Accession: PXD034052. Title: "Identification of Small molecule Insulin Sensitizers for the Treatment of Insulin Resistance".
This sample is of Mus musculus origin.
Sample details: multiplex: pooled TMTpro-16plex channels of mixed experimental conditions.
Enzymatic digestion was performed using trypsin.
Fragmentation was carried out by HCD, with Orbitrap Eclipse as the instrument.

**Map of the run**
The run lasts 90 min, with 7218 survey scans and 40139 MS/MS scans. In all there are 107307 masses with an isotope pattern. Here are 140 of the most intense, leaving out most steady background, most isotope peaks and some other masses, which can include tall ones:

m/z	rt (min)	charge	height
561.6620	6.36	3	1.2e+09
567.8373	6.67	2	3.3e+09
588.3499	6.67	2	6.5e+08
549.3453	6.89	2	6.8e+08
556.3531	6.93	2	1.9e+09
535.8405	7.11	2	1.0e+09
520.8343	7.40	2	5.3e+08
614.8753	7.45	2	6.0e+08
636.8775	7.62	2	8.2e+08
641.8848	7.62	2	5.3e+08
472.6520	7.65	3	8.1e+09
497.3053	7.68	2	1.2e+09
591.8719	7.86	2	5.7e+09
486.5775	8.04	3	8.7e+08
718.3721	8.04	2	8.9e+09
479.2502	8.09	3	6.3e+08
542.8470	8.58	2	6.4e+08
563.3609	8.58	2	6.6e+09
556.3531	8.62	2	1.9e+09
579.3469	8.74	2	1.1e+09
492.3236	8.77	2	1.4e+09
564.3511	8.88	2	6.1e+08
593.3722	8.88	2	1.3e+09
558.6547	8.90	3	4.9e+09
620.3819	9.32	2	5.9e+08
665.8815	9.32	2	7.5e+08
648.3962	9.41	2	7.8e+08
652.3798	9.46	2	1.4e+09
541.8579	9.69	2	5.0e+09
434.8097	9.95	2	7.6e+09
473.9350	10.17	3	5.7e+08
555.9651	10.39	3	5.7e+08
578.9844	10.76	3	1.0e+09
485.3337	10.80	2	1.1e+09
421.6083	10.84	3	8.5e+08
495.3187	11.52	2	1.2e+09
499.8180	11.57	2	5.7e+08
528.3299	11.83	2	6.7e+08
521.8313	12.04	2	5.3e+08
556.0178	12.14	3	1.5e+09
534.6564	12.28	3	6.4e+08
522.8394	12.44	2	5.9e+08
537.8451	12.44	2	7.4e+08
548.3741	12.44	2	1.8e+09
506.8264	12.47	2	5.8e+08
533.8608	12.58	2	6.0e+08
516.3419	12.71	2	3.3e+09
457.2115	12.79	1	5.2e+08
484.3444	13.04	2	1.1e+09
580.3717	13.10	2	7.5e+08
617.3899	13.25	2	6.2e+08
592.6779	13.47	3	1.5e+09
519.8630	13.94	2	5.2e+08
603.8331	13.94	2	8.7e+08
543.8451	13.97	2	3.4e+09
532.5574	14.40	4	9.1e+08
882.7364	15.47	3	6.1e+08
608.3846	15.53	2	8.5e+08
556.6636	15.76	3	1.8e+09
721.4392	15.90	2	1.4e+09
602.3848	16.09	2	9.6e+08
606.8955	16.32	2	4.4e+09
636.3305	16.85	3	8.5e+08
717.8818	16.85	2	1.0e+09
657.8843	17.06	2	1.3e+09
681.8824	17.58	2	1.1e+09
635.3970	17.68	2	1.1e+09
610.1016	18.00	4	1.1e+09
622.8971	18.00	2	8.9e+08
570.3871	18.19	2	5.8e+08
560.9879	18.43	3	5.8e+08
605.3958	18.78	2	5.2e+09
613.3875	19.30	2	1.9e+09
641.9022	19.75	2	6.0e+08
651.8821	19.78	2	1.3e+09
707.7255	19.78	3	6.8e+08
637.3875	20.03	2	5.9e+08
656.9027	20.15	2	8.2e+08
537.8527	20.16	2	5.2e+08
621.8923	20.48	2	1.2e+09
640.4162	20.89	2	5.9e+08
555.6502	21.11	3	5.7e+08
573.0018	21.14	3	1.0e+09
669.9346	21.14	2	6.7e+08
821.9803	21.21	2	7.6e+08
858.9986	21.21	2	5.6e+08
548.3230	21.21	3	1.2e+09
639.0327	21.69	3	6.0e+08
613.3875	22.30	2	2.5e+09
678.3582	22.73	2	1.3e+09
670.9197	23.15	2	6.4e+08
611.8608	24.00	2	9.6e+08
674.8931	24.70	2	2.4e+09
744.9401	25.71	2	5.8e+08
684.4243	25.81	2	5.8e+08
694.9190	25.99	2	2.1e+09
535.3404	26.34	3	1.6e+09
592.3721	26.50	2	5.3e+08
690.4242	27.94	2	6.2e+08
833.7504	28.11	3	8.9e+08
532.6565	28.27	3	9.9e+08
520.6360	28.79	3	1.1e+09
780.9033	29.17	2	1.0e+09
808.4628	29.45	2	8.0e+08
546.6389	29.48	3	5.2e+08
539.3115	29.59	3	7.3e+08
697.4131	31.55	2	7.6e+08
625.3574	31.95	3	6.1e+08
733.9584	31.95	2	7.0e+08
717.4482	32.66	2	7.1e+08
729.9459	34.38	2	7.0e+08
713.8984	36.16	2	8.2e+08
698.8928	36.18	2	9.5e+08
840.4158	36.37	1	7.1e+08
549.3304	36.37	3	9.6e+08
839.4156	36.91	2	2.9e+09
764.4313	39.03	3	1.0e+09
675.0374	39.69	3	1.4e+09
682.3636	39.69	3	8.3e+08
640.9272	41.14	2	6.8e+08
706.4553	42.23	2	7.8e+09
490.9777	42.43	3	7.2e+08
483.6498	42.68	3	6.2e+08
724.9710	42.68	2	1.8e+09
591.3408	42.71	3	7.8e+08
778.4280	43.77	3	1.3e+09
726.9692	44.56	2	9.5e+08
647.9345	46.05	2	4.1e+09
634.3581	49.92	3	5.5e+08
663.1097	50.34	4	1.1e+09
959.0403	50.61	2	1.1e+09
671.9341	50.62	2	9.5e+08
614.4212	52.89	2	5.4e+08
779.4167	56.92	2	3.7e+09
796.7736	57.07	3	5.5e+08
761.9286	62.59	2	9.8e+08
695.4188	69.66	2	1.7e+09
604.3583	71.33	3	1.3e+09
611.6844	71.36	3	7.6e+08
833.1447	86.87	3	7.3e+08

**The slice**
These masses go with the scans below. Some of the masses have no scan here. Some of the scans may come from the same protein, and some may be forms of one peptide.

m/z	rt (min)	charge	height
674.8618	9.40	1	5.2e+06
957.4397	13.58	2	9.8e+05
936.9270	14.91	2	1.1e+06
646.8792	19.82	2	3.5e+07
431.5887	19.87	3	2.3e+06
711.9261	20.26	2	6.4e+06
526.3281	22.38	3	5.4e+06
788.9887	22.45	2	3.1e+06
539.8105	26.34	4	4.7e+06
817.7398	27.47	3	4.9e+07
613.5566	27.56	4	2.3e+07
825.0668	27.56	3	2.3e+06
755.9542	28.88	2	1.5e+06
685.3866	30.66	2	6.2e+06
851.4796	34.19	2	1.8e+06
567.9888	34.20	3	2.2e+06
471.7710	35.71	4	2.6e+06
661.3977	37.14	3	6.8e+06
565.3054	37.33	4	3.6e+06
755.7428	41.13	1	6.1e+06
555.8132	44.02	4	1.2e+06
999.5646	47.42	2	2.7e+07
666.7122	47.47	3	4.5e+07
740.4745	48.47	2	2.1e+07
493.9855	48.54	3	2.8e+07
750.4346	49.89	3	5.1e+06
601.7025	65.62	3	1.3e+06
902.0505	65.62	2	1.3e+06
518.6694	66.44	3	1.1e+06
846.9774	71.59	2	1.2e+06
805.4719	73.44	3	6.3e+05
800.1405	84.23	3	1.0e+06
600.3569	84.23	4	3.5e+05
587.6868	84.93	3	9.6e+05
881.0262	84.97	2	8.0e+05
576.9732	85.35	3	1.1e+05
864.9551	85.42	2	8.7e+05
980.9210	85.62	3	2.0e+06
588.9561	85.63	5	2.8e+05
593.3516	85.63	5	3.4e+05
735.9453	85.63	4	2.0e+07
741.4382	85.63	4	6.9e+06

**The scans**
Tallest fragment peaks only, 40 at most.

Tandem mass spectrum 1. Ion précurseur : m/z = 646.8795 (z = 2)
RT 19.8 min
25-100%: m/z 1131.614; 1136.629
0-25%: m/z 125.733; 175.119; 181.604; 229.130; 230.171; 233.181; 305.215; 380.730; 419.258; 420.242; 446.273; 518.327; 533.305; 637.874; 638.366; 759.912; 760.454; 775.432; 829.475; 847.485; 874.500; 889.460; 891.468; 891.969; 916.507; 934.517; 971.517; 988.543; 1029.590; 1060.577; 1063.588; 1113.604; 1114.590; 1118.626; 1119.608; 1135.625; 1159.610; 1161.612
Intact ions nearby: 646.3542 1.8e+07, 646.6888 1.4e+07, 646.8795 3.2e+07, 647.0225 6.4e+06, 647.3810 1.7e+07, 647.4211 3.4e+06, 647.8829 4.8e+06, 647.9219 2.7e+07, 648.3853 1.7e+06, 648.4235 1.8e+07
Annotated peaks:
175.119 → y1
229.130 → y2-NH3
305.215 → whole tag
419.258 → b1
446.273 → y4
518.327 → b2
533.305 → y5
637.874 → parent-H2O^2+
638.366 → parent-NH3^2+
760.454 → b4
775.432 → y7
829.475 → b5-H2O
847.485 → b5
874.500 → y8
916.507 → b6-H2O
934.517 → b6
1029.590 → b7-H2O
Rank 1: (tmtpro)-NVELSSLAR (99%)

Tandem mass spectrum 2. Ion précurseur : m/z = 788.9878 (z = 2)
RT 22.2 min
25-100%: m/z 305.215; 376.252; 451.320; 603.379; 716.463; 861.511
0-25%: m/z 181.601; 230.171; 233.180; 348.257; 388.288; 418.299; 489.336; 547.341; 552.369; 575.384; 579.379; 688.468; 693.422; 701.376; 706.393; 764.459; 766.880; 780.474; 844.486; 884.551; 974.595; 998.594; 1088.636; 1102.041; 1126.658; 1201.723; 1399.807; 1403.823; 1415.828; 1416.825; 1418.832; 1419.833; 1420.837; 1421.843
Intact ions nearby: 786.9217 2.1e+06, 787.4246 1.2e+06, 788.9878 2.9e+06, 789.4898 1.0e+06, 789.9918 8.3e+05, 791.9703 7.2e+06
Annotated peaks:
305.215 → whole tag
348.257 → a1
376.252 → b1
451.320 → y1
489.336 → b2
575.384 → a3
579.379 → y2
603.379 → b3
688.468 → a4
693.422 → y3
716.463 → b4
764.459 → y4
780.474 → parent-NH3^2+
844.486 → y5-NH3
861.511 → y5
884.551 → b6
974.595 → y6
998.594 → b7
1088.636 → y7
1126.658 → b8
1201.723 → y8
Rank 1: (tmtpro)-ALNLPANQK(tmtpro) (99%)

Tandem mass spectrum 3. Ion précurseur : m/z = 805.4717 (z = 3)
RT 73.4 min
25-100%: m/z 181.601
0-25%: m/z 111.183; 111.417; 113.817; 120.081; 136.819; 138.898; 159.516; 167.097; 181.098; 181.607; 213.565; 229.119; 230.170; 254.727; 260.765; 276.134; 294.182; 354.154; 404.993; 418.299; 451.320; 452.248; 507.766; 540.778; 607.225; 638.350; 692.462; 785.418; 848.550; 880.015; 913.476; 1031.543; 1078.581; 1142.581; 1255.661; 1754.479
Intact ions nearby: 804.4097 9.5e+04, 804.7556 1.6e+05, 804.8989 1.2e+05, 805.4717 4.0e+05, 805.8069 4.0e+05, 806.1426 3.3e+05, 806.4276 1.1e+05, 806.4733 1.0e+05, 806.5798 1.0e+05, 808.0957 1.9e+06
Annotated peaks:
120.081 → immonium F
451.320 → y1
452.248 → b1
638.350 → b3
692.462 → y4
785.418 → b4
848.550 → y6
913.476 → b5
1078.581 → b7-CH4SO
1142.581 → b7
1255.661 → b8
Rank 1: (tmtpro)-M(ox)SVFQTQLPTLGVGALK(tmtpro) (99%)

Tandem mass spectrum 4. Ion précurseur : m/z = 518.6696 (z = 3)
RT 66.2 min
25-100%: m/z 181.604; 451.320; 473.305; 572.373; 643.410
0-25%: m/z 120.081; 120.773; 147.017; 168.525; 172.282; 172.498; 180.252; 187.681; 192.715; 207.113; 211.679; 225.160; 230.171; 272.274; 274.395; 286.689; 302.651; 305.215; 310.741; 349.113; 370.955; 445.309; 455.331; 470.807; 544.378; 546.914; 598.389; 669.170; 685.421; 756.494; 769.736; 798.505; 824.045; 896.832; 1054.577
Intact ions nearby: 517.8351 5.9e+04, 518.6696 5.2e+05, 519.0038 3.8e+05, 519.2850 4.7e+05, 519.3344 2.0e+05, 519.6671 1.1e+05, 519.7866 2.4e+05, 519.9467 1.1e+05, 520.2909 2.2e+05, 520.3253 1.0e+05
Annotated peaks:
120.081 → immonium F
305.215 → whole tag
445.309 → a2
451.320 → y1
473.305 → b2
544.378 → a3
572.373 → b3
598.389 → y2
643.410 → b4
685.421 → y3
756.494 → b5
798.505 → y4
Rank 1: (tmtpro)-PAVAILSFK(tmtpro) (99%)

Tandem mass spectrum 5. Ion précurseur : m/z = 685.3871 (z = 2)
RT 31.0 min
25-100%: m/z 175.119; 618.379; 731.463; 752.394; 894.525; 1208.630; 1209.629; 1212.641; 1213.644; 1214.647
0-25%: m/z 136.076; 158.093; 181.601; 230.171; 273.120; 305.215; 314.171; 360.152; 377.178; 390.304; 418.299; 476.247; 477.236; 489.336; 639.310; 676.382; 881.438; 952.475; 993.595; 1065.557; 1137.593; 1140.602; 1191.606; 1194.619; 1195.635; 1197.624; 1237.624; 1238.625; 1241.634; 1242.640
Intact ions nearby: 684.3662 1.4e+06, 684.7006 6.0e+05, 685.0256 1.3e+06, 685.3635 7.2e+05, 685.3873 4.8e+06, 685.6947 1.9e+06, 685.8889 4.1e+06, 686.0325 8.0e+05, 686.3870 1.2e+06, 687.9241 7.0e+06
Annotated peaks:
136.076 → immonium Y
158.093 → y1-NH3
175.119 → y1
273.120 → y2-NH3
305.215 → whole tag
314.171 → AEL internal
360.152 → y3-NH3
377.178 → y3
390.304 → a1
418.299 → b1
476.247 → y4
477.236 → AELY internal
489.336 → b2
618.379 → b3
639.310 → y5
676.382 → parent-H2O^2+
731.463 → b4
752.394 → y6
881.438 → y7
894.525 → b5
952.475 → y8
993.595 → b6
Rank 1: (tmtpro)-LAELYVSDR (99%)

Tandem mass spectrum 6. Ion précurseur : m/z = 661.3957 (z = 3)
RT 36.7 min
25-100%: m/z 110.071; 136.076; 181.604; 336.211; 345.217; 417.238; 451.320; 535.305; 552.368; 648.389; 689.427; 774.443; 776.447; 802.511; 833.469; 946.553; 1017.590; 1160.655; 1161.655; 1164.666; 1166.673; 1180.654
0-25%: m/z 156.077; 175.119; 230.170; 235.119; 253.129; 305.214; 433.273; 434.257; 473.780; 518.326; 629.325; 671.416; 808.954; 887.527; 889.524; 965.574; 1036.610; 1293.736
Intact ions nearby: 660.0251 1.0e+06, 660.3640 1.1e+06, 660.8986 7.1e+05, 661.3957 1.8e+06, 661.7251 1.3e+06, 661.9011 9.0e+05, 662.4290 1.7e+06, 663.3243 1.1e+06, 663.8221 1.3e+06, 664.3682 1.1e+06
Annotated peaks:
110.071 → immonium H
136.076 → immonium Y
305.214 → whole tag
336.211 → y3-H2O^2+
345.217 → y3^2+
434.257 → b1
451.320 → y1
535.305 → b2
552.368 → y2
648.389 → b3
671.416 → y3-H2O
689.427 → y3
776.447 → b4
802.511 → y4
833.469 → b5
946.553 → b6
965.574 → y5
1017.590 → b7
1036.610 → y6
1180.654 → b8
1293.736 → b9
Rank 1: (tmtpro)-ETLQGLAYLHTK(tmtpro) (90%)

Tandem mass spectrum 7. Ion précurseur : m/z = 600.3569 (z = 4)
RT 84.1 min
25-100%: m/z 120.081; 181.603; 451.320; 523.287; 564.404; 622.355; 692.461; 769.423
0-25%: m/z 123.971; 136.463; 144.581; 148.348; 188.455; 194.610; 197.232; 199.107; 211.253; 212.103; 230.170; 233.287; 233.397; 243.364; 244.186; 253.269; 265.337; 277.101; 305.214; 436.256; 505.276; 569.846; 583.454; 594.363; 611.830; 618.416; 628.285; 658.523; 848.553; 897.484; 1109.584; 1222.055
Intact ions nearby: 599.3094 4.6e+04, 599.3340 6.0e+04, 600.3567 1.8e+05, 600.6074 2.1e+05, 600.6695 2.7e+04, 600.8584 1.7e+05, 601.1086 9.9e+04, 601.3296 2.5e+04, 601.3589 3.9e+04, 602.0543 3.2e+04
Compared with scan 3, the neutral mass is about 15.99 Da lighter. The peaks in common include scan 3's y1, y4 and y6. Moved by the same mass: that scan's b1 to 436.256, b3 to 622.355, b4 to 769.423, b5 to 897.484.
Annotated peaks:
120.081 → immonium F
199.107 → PT internal
305.214 → whole tag
436.256 → b1
451.320 → y1
505.276 → b2-H2O
523.287 → b2
564.404 → y2
594.363 → a3
618.416 → y3-NH3
622.355 → b3
692.461 → y4
769.423 → b4
848.553 → y6
897.484 → b5
Rank 1: (tmtpro)-MSVFQTQLPTLGVGALK(tmtpro) (99%)

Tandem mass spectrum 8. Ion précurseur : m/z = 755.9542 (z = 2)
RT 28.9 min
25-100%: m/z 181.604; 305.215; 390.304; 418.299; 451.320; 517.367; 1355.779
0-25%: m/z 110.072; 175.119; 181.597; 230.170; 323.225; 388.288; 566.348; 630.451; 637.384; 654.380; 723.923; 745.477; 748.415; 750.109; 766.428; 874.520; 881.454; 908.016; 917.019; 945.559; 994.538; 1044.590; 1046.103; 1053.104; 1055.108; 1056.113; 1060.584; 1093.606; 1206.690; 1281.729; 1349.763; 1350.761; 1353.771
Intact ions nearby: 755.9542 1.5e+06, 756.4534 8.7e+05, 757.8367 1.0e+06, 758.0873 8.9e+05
Annotated peaks:
305.215 → whole tag
390.304 → a1
418.299 → b1
451.320 → y1
517.367 → b2
566.348 → y2
630.451 → b3
637.384 → y3
745.477 → b4
748.415 → y4-H2O
766.428 → y4
874.520 → b5
881.454 → y5
945.559 → b6
994.538 → y6
1060.584 → b7
1093.606 → y7
Rank 1: (tmtpro)-IVLDEADK(tmtpro) (98%)

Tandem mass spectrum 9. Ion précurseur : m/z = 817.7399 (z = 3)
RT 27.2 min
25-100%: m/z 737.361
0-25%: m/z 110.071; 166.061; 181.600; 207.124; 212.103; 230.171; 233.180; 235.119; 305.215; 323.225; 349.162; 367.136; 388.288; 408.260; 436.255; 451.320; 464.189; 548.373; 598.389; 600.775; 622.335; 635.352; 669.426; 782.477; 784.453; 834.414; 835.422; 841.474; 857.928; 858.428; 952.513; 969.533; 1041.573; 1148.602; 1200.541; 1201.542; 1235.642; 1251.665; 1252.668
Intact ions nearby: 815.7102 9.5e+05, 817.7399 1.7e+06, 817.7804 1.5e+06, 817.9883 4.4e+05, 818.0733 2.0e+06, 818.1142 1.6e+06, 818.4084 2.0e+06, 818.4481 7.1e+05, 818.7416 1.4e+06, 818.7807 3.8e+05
Annotated peaks:
110.071 → immonium H
207.124 → PH-CO internal
212.103 → PN internal
235.119 → PH internal
305.215 → whole tag
349.162 → PHN internal
367.136 → HND internal
408.260 → a1
436.255 → b1
451.320 → y1
464.189 → DPHN internal
598.389 → y2
600.775 → b7^2+
622.335 → b2
669.426 → y3
737.361 → b3
784.453 → y4
834.414 → b4
835.422 → b4 13C
841.474 → y5
857.928 → y13^2+
858.428 → y13^2+ 13C
952.513 → y6-NH3
969.533 → y6
1200.541 → b7
1201.542 → b7 13C
1251.665 → y9
1252.668 → y9 13C
Rank 1: (tmtpro)-MWDPHNDPNAQGDAFK(tmtpro) (99%)

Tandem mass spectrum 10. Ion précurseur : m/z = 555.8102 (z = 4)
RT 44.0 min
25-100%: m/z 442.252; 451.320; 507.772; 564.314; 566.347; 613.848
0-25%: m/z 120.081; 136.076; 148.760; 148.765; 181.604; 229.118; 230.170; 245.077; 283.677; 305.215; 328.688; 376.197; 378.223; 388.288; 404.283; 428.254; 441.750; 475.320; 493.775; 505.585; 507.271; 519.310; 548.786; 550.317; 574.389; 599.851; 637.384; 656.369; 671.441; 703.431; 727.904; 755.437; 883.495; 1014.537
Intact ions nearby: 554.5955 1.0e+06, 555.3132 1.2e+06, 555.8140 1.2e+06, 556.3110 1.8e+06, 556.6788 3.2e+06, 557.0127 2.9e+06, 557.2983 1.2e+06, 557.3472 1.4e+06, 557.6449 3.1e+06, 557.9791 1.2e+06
Against scan 8, the neutral mass is about 709.32 Da heavier. The peaks in common include that scan's y1, y2 and y3.
Annotated peaks:
229.118 → LD internal
245.077 → DE internal
283.677 → y2^2+
305.215 → whole tag
328.688 → b3^2+
378.223 → b4^2+
404.283 → b1
442.252 → b5^2+
451.320 → y1
507.772 → b6^2+
519.310 → b2
564.314 → b7^2+
566.347 → y2
613.848 → b8^2+
637.384 → y3
656.369 → b3
727.904 → b10^2+
755.437 → b4
883.495 → b5
1014.537 → b6
Rank 1: (tmtpro)-VDHVQMIVLDEADK(tmtpro) (99%)

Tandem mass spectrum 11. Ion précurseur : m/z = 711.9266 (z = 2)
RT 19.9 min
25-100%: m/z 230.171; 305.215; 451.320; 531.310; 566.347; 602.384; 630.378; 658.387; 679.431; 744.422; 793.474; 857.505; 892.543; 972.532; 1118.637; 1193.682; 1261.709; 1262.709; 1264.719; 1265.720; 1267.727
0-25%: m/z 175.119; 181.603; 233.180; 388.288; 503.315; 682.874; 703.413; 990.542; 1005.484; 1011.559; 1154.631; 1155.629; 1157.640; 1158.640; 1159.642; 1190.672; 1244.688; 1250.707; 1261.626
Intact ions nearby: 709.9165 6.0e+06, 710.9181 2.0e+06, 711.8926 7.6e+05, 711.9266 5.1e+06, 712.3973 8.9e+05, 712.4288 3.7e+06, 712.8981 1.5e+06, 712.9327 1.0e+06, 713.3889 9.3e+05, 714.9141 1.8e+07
Annotated peaks:
305.215 → whole tag
451.320 → y1
503.315 → a2
531.310 → b2
566.347 → y2
602.384 → a3
630.378 → b3
679.431 → y3
703.413 → parent-NH3^2+
744.422 → b4
793.474 → y4
857.505 → b5
892.543 → y5
972.532 → b6
Rank 1: (tmtpro)-PEVNLDK(tmtpro) (98%)

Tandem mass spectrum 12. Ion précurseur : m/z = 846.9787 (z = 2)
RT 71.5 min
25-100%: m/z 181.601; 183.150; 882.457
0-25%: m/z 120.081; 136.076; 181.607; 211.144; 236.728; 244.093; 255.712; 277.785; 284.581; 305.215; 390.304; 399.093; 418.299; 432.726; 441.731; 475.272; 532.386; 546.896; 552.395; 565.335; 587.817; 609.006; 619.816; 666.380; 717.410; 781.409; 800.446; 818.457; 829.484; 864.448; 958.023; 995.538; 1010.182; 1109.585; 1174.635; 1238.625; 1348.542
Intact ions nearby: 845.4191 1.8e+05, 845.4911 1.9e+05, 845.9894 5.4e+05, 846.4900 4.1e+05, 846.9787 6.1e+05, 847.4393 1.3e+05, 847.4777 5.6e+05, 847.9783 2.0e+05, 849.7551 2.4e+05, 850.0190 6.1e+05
Annotated peaks:
305.215 → whole tag
390.304 → a1
418.299 → b1
565.335 → b2
666.380 → b3
717.410 → b4-CH4SO
781.409 → b4
818.457 → b5-CH4SO
864.448 → b5-H2O
882.457 → b5
995.538 → b6
1109.585 → b7
1174.635 → b8-CH4SO
1238.625 → b8
Rank 1: (tmtpro)-LM(ox)TDTINEPILL (99%)

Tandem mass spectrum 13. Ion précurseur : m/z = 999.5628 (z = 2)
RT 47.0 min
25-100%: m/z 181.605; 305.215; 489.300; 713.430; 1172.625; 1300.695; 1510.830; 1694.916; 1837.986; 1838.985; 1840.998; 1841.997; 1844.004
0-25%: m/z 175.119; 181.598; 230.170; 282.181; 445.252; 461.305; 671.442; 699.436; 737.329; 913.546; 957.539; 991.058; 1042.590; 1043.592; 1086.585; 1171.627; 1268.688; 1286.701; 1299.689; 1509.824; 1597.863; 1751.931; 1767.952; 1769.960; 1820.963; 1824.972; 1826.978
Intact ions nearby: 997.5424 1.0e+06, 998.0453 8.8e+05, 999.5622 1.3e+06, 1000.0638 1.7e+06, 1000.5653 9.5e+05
Annotated peaks:
175.119 → y1
282.181 → PIA internal
305.215 → whole tag
461.305 → a2
489.300 → b2
671.442 → a4
699.436 → b4
713.430 → y7
913.546 → y9
991.058 → parent-NH3^2+
1042.590 → y10
1043.592 → y10 13C
1171.627 → y11
1299.689 → y12
1509.824 → y14
Rank 1: (tmtpro)-PSPIQEESIPIALSGR (99%)

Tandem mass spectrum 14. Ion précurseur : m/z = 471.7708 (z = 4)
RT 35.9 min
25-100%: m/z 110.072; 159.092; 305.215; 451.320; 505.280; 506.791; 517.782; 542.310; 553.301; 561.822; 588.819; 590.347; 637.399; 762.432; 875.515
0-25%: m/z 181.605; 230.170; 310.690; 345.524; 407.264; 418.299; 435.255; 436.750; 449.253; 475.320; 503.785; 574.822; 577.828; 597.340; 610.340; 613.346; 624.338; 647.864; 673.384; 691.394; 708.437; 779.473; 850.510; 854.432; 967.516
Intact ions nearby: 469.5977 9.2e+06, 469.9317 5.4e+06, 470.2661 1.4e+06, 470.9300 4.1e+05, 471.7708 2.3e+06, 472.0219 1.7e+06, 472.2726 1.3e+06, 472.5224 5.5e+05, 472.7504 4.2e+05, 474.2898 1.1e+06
Annotated peaks: none
Rank 1: no confident match

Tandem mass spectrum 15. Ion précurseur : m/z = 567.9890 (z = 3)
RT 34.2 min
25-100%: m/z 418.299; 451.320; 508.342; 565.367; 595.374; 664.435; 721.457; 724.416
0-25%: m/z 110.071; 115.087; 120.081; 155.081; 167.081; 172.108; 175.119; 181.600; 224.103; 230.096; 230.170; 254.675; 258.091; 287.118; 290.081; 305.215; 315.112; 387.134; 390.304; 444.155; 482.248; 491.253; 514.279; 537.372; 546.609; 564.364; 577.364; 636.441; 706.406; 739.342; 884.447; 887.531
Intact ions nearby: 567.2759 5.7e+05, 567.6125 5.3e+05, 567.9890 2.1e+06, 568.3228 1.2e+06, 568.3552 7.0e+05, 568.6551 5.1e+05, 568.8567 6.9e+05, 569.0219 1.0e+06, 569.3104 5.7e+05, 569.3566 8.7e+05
Annotated peaks:
120.081 → immonium F
155.081 → GP internal
230.096 → PC(cam)-CO internal
254.675 → y2^2+
258.091 → PC(cam) internal
290.081 → C(cam)E internal
305.215 → whole tag
315.112 → GPC(cam) internal
387.134 → PC(cam)E internal
390.304 → a1
418.299 → b1
444.155 → GPC(cam)E internal
451.320 → y1
482.248 → y6-H2O^2+
491.253 → y6^2+
508.342 → y2
537.372 → a2
565.367 → b2
577.364 → y3-H2O
595.374 → y3
636.441 → a3
664.435 → b3
706.406 → y4-H2O
721.457 → b4
724.416 → y4
884.447 → y5
Rank 1: (tmtpro)-LFVGPC(cam)ESGK(tmtpro) (99%)

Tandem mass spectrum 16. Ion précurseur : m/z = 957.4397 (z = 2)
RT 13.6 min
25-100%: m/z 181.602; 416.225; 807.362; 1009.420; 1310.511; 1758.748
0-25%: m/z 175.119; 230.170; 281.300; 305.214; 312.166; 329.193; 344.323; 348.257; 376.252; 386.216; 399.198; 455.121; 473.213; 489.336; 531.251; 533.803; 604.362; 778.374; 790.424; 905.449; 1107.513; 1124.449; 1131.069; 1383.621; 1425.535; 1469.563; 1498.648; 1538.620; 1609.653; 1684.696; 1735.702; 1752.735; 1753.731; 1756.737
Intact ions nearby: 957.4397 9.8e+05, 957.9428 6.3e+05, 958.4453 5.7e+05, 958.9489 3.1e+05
Annotated peaks:
175.119 → y1
305.214 → whole tag
312.166 → y3-NH3
329.193 → y3
348.257 → a1
376.252 → b1
399.198 → y4-NH3
416.225 → y4
489.336 → b2
531.251 → y5
604.362 → b3
790.424 → b5
807.362 → y7
905.449 → b6
1009.420 → y9
1107.513 → b8
1124.449 → y10
1310.511 → y12
1383.621 → b10
1425.535 → y13
1498.648 → b11
1538.620 → y14
Rank 1: (tmtpro)-ALDGEDSDFEDSPGR (99%)

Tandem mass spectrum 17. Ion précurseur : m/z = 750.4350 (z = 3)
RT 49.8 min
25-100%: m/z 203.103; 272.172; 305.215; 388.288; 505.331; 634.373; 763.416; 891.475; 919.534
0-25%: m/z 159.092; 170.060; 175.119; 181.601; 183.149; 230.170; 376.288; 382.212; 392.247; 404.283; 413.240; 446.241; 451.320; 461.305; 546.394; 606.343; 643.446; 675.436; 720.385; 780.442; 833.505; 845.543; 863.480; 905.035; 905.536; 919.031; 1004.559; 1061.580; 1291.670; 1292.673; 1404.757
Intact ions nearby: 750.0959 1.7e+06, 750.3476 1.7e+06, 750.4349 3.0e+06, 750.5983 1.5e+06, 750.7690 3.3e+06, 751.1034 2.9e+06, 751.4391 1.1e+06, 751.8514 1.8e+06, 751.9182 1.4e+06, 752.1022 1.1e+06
Annotated peaks:
203.103 → y2
305.215 → whole tag
392.247 → b1
413.240 → y4
505.331 → b2
546.394 → IK(tmtpro) internal
634.373 → b3
643.446 → IK(tmtpro)P internal
675.436 → EIK(tmtpro) internal
763.416 → b4
845.543 → y5
863.480 → a5
891.475 → b5
919.031 → b11^2+
919.534 → b11^2+ 13C
1004.559 → b6
1061.580 → b7
1291.670 → b9
1292.673 → b9 13C
1404.757 → b10
Rank 1: (tmtpro)-SIEEQLGTEIK(tmtpro)PIPS (99%)

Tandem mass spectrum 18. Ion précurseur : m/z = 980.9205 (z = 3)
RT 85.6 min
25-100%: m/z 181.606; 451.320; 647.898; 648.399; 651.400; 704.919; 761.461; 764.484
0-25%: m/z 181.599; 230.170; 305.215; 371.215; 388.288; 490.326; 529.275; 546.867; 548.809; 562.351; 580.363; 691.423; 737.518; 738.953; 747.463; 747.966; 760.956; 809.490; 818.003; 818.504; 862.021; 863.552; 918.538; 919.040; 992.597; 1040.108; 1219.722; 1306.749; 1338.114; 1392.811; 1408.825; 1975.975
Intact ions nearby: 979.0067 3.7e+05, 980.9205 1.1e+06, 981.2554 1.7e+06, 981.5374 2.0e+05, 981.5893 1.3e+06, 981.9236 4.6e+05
Annotated peaks:
305.215 → whole tag
451.320 → y1
490.326 → b3^2+
546.867 → b4^2+
562.351 → y2-H2O
580.363 → y2
647.898 → b6^2+
648.399 → b6^2+ 13C
651.400 → y3
704.919 → b7^2+
737.518 → b1
747.463 → y4-NH3
761.461 → b8^2+
764.484 → y4
809.490 → b9-NH3^2+
818.003 → b9^2+
863.552 → y5
918.538 → b12^2+
919.040 → b12^2+ 13C
992.597 → y6
1219.722 → y9
1306.749 → y10
1408.825 → b7
Rank 1: (tmtpro)-K(tmtpro)LELSDNIISGGLEVLAEK(tmtpro) (99%)

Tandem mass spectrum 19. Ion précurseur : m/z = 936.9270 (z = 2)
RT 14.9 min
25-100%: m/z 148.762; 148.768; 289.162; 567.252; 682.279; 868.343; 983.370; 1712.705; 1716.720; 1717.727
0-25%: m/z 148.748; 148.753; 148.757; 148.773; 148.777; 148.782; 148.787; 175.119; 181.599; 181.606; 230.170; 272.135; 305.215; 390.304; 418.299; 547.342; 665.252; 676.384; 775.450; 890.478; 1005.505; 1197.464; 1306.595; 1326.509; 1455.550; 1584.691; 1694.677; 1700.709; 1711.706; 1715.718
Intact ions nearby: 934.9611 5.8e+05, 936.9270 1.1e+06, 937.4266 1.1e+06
Annotated peaks:
175.119 → y1
272.135 → y2-NH3
289.162 → y2
305.215 → whole tag
390.304 → a1
418.299 → b1
547.342 → b2
567.252 → y4
665.252 → y5-NH3
676.384 → b3
682.279 → y5
775.450 → b4
868.343 → y7
890.478 → b5
983.370 → y8
1005.505 → b6
1197.464 → y10
1306.595 → b9
1326.509 → y11
1455.550 → y12
1584.691 → b11
Rank 1: (tmtpro)-LEEVDDADDYDNR (99%)

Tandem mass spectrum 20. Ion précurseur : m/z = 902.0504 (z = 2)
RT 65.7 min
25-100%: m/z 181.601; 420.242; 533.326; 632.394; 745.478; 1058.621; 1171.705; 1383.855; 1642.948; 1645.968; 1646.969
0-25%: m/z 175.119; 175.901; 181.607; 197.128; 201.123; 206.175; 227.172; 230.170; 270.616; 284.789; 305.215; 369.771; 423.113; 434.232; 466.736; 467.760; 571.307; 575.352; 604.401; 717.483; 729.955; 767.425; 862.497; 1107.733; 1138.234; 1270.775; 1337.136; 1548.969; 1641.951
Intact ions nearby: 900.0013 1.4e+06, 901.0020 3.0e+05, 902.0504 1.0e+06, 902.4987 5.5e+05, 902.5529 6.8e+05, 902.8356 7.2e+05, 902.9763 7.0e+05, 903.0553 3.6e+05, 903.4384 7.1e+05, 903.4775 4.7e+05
Annotated peaks:
175.119 → y1
197.128 → PV internal
201.123 → VT internal
305.215 → whole tag
420.242 → b1
533.326 → b2
571.307 → PVVTSS internal
575.352 → y5
604.401 → a3
632.394 → b3
717.483 → a4
745.478 → b4
862.497 → y8
1058.621 → y10
1171.705 → y11
1270.775 → y12
1383.855 → y13
Rank 1: (tmtpro)-DLVLPVVTSSTIVR (99%)

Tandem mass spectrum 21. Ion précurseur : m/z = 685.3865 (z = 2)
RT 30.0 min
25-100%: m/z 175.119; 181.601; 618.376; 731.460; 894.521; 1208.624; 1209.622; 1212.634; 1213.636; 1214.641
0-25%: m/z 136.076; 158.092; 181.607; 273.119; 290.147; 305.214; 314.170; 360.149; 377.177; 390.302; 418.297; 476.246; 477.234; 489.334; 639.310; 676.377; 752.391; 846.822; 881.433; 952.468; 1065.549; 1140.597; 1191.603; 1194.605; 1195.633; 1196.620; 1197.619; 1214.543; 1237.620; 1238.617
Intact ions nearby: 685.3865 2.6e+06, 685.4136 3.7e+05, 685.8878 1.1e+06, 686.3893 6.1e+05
The same precursor as scan 5. The peaks in common include scan 5's b5, y1, y3, y4, y5, y6, y7 and y8.
Annotated peaks:
136.076 → immonium Y
158.092 → y1-NH3
175.119 → y1
273.119 → y2-NH3
290.147 → y2
305.214 → whole tag
314.170 → AEL internal
360.149 → y3-NH3
377.177 → y3
390.302 → a1
418.297 → b1
476.246 → y4
477.234 → AELY internal
489.334 → b2
618.376 → b3
639.310 → y5
676.377 → parent-H2O^2+
731.460 → b4
752.391 → y6
881.433 → y7
894.521 → b5
952.468 → y8
Rank 1: (tmtpro)-LAELYVSDR (99%)

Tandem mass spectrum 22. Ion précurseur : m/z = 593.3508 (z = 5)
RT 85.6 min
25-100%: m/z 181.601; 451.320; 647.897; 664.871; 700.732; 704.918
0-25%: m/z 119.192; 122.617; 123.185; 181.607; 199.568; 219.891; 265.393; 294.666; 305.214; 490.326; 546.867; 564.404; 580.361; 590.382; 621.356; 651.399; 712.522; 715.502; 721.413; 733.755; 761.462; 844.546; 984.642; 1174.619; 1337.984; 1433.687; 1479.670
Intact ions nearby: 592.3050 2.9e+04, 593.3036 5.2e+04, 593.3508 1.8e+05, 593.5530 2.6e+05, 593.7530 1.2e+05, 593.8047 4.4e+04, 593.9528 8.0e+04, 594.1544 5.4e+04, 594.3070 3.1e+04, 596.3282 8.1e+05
Against scan 18, this peptide measures about 21.98 Da heavier. Shared peaks include scan 18's b3^2+, b4^2+, b6^2+, b7^2+, b8^2+, y1, y2 and y3.
Annotated peaks:
305.214 → whole tag
451.320 → y1
490.326 → b3^2+
546.867 → b4^2+
580.361 → y2
590.382 → b5^2+
621.356 → y9^2+
647.897 → b6^2+
651.399 → y3
664.871 → y10^2+
704.918 → b7^2+
721.413 → y11^2+
761.462 → b8^2+
Rank 1: (tmtpro)-K(tmtpro)LELSDNIISGGLEVLAEK(tmtpro), carrying a sodium ion in place of a proton (+21.982 Da) at an undetermined site (90%)

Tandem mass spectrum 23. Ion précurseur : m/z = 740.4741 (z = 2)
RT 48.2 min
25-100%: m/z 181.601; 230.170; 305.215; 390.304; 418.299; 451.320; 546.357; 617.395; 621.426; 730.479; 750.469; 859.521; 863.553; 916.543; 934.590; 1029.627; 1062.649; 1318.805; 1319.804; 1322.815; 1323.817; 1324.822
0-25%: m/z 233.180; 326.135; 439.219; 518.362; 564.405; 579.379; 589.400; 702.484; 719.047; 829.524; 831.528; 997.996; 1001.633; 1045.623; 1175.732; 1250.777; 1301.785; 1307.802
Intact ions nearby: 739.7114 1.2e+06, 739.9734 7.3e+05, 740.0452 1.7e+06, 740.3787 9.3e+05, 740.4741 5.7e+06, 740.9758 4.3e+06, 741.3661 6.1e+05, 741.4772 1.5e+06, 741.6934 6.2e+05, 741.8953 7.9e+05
Annotated peaks:
305.215 → whole tag
390.304 → a1
418.299 → b1
451.320 → y1
518.362 → a2
546.357 → b2
564.405 → y2
589.400 → a3
617.395 → b3
621.426 → y3
702.484 → a4
730.479 → b4
750.469 → y4
831.528 → a5
859.521 → b5
863.553 → y5
916.543 → b6
934.590 → y6
1001.633 → a7
1029.627 → b7
1045.623 → y7-NH3
1062.649 → y7
Rank 1: (tmtpro)-LQALEGLK(tmtpro) (99%)

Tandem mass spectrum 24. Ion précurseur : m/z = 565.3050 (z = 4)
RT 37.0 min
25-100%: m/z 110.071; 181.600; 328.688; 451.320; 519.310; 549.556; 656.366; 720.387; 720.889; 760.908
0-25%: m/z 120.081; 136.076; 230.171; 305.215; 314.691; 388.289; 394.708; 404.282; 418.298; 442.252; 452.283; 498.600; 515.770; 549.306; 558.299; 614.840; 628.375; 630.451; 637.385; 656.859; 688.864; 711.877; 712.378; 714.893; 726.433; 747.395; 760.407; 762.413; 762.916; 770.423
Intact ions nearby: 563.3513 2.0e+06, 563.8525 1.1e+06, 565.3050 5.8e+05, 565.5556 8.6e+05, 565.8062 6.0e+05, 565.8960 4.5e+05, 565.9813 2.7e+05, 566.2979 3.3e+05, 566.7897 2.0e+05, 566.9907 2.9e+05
Compared with scan 10, this peptide measures about 37.98 Da heavier. Shared peaks include scan 10's b1, b2, b3, b3^2+, b5^2+, y1 and y3.
Annotated peaks:
110.071 → immonium H
305.215 → whole tag
328.688 → b3^2+
404.282 → b1
442.252 → b5^2+
451.320 → y1
515.770 → b6^2+
519.310 → b2
549.306 → parent-CH4SO^4+
549.556 → parent-CH4SO^4+ 13C
558.299 → y7^2+
614.840 → y8^2+
628.375 → a3
637.385 → y3
656.366 → b3
Rank 1: (tmtpro)-VDHVQM(ox)IVLDEADK(tmtpro) plus a sodium ion in place of a proton (+21.982 Da), site not determined (90%)

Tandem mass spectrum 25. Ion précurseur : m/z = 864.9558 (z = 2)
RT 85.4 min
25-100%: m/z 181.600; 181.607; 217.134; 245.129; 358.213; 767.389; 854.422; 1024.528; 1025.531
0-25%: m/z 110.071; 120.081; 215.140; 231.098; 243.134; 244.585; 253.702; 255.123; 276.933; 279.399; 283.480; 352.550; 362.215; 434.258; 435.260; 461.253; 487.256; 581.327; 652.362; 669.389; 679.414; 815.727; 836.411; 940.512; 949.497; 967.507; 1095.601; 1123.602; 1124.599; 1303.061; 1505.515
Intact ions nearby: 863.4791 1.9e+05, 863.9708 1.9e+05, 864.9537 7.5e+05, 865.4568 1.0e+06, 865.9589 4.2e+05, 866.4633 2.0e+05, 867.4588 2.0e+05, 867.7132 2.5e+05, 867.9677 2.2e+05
Annotated peaks:
120.081 → immonium F
231.098 → y2-H2O
358.213 → PFL internal
434.258 → b1
487.256 → PFLE internal
581.327 → b2
652.362 → b3
767.389 → b4
836.411 → b5-H2O
854.422 → b5
949.497 → b6-H2O
967.507 → b6
1024.528 → b7
1095.601 → a8
1123.602 → b8
1124.599 → b8 13C
Rank 1: (tmtpro)-EFADSLGVPFLET (99%)

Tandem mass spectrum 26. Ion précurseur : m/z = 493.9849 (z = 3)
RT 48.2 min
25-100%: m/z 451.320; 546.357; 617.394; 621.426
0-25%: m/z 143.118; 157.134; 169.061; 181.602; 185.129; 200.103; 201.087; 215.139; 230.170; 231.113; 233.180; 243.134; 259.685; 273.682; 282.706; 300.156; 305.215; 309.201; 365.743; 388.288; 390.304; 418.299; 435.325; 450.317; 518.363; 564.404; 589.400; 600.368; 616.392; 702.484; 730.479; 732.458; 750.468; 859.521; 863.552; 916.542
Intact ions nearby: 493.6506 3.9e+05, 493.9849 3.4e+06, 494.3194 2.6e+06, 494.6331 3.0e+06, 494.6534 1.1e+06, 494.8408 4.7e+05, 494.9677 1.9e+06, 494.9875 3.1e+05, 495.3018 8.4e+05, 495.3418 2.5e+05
Same neutral mass as scan 23, at another charge and at about the same time. Recurring here: scan 23's b4, b5, b6, y1, y2, y3, y4 and y5.
Annotated peaks:
157.134 → AL-CO internal
185.129 → AL internal
200.103 → QA internal
215.139 → LE-CO internal
243.134 → LE internal
282.706 → y2^2+
300.156 → LEG internal
305.215 → whole tag
390.304 → a1
418.299 → b1
451.320 → y1
518.363 → a2
546.357 → b2
564.404 → y2
589.400 → a3
600.368 → b3-NH3
617.394 → b3
621.426 → y3
702.484 → a4
730.479 → b4
732.458 → y4-H2O
750.468 → y4
859.521 → b5
863.552 → y5
916.542 → b6
Rank 1: (tmtpro)-LQALEGLK(tmtpro) (99%)

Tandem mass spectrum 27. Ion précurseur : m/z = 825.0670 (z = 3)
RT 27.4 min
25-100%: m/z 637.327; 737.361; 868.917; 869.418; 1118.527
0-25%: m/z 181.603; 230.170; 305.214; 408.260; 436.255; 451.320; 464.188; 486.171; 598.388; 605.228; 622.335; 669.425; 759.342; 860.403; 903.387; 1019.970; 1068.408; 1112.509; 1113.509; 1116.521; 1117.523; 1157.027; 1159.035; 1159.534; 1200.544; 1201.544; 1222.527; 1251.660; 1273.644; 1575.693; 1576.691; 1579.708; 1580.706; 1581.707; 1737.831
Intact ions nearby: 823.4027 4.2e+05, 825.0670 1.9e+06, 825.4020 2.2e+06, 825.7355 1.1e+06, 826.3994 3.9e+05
Annotated peaks:
305.214 → whole tag
408.260 → a1
436.255 → b1
451.320 → y1
464.188 → DPHN internal
598.388 → y2
605.228 → PNAQGD(na) internal
622.335 → b2
637.327 → y9^2+
669.425 → y3
737.361 → b3
860.403 → y13-NH3^2+
868.917 → y13^2+
869.418 → y13^2+ 13C
1200.544 → b7
1201.544 → b7 13C
1273.644 → y9
Rank 1: (tmtpro)-MWDPHNDPNAQGDAFK(tmtpro) with a sodium ion in place of a proton (+21.982 Da); the site is not settled (40%)

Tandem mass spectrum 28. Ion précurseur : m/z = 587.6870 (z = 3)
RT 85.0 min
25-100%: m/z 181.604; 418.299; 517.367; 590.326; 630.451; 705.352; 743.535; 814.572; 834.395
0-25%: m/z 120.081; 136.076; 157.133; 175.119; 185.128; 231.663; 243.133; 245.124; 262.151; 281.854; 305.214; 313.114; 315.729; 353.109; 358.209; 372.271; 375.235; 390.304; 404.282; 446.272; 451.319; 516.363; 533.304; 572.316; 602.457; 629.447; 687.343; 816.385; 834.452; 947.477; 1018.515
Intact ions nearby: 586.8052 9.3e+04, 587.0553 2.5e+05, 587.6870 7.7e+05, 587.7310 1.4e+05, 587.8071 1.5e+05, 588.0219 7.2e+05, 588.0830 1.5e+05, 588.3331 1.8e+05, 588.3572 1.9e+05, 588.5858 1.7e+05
Annotated peaks:
157.133 → LA-CO internal
175.119 → y1
185.128 → LA internal
243.133 → LE internal
245.124 → y2-NH3
262.151 → y2
305.214 → whole tag
358.209 → y3-NH3
375.235 → y3
390.304 → a1
418.299 → b1
446.272 → y4
517.367 → b2
533.304 → y5
572.316 → y6-H2O
590.326 → y6
602.457 → a3
630.451 → b3
687.343 → y7-H2O
705.352 → y7
743.535 → b4
814.572 → b5
816.385 → y8-H2O
834.395 → y8
947.477 → y9
1018.515 → y10
Rank 1: (tmtpro)-LVLLALEDGSALSR (99%)

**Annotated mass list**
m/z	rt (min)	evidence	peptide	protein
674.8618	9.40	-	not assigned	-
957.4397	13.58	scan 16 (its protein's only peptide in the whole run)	(tmtpro)-ALDGEDSDFEDSPGR	Ska3 (rests on one peptide)
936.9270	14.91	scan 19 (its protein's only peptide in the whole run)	(tmtpro)-LEEVDDADDYDNR	Capn1 (rests on one peptide)
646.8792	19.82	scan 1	(tmtpro)-NVELSSLAR	Anp32e
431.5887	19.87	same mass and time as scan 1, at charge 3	(tmtpro)-NVELSSLAR	Anp32e
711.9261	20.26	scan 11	(tmtpro)-PEVNLDK(tmtpro)	Vcan
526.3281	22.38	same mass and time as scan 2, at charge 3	(tmtpro)-ALNLPANQK(tmtpro)	Wdhd1
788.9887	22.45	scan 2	(tmtpro)-ALNLPANQK(tmtpro)	Wdhd1
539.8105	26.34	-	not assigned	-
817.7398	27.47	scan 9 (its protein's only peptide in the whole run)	(tmtpro)-MWDPHNDPNAQGDAFK(tmtpro)	Snrnp70 (rests on one peptide)
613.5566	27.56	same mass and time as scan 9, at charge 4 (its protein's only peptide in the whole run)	(tmtpro)-MWDPHNDPNAQGDAFK(tmtpro)	Snrnp70 (rests on one peptide)
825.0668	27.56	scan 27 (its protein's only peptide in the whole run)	(tmtpro)-MWDPHNDPNAQGDAFK(tmtpro) and a sodium ion in place of a proton (+21.982 Da), position not fixed by the fragments (only a guess)	Snrnp70, if the peptide is right (rests on one peptide)
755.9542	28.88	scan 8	(tmtpro)-IVLDEADK(tmtpro)	Ddx6
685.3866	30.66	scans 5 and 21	(tmtpro)-LAELYVSDR	Nars1
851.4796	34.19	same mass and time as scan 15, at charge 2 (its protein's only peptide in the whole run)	(tmtpro)-LFVGPC(cam)ESGK(tmtpro)	Ift22 (rests on one peptide)
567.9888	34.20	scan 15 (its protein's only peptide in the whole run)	(tmtpro)-LFVGPC(cam)ESGK(tmtpro)	Ift22 (rests on one peptide)
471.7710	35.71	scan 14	not assigned	-
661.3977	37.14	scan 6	(tmtpro)-ETLQGLAYLHTK(tmtpro)	Map4k5
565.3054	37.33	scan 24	(tmtpro)-VDHVQM(ox)IVLDEADK(tmtpro) with a sodium ion in place of a proton (+21.982 Da); the site is not settled	Ddx6
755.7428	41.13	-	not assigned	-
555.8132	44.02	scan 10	(tmtpro)-VDHVQMIVLDEADK(tmtpro)	Ddx6
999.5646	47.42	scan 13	(tmtpro)-PSPIQEESIPIALSGR	Ddx6
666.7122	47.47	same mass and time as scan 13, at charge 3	(tmtpro)-PSPIQEESIPIALSGR	Ddx6
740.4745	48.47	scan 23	(tmtpro)-LQALEGLK(tmtpro)	Rps19
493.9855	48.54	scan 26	(tmtpro)-LQALEGLK(tmtpro)	Rps19
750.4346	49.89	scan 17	(tmtpro)-SIEEQLGTEIK(tmtpro)PIPS	Ddx6
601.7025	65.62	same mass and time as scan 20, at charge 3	(tmtpro)-DLVLPVVTSSTIVR	a variant or close relative of Sec24a
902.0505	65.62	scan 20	(tmtpro)-DLVLPVVTSSTIVR	a variant or close relative of Sec24a
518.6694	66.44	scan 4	(tmtpro)-PAVAILSFK(tmtpro)	Wdhd1
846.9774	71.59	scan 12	(tmtpro)-LM(ox)TDTINEPILL	Nars1
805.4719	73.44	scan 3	(tmtpro)-M(ox)SVFQTQLPTLGVGALK(tmtpro)	Sec24a
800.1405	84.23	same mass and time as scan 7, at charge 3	(tmtpro)-MSVFQTQLPTLGVGALK(tmtpro)	Sec24a
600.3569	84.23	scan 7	(tmtpro)-MSVFQTQLPTLGVGALK(tmtpro)	Sec24a
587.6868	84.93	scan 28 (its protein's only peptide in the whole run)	(tmtpro)-LVLLALEDGSALSR	Rc3h1 (or a close relative) (rests on one peptide)
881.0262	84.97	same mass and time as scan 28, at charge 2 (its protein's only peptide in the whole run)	(tmtpro)-LVLLALEDGSALSR	Rc3h1 (or a close relative) (rests on one peptide)
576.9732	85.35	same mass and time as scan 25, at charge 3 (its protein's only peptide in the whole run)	(tmtpro)-EFADSLGVPFLET	Rab1b (rests on one peptide)
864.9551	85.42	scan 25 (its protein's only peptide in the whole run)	(tmtpro)-EFADSLGVPFLET	Rab1b (rests on one peptide)
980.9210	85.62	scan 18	(tmtpro)-K(tmtpro)LELSDNIISGGLEVLAEK(tmtpro)	Anp32e
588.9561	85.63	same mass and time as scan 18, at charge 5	(tmtpro)-K(tmtpro)LELSDNIISGGLEVLAEK(tmtpro)	Anp32e
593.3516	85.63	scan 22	(tmtpro)-K(tmtpro)LELSDNIISGGLEVLAEK(tmtpro) with a sodium ion in place of a proton (+21.982 Da); the site is not settled	Anp32e
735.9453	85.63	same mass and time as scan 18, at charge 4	(tmtpro)-K(tmtpro)LELSDNIISGGLEVLAEK(tmtpro)	Anp32e
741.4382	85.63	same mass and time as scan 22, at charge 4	(tmtpro)-K(tmtpro)LELSDNIISGGLEVLAEK(tmtpro) and a sodium ion in place of a proton (+21.982 Da), position not fixed by the fragments	Anp32e

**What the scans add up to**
- Scans 1, 18 and 22: 2 peptides of Acidic leucine-rich nuclear phosphoprotein 32 family member E (Anp32e, P97822). These scans cover residues 51-59 and 68-86 of its 260 residues.
- Scans 2 and 4: 2 peptides of WD repeat and HMG-box DNA-binding protein 1 (Wdhd1, P59328). These scans cover residues 697-705 and 1101-1109 of its 1117 residues.
- Scans 3, 7 and 20: 2 peptides of Protein transport protein Sec24A (Sec24a, Q3U2P1) or of its close relatives.
- Scans 5, 12 and 21: 2 peptides of Asparagine--tRNA ligase, cytoplasmic (Nars1, Q8BP47). These scans cover residues 14-22 and 437-448 of its 559 residues.
- Scans 8, 10, 13, 17 and 24: 4 peptides of Probable ATP-dependent RNA helicase DDX6 (Ddx6, P54823). These scans cover residues 119-134, 237-250 and 448-462 of its 483 residues.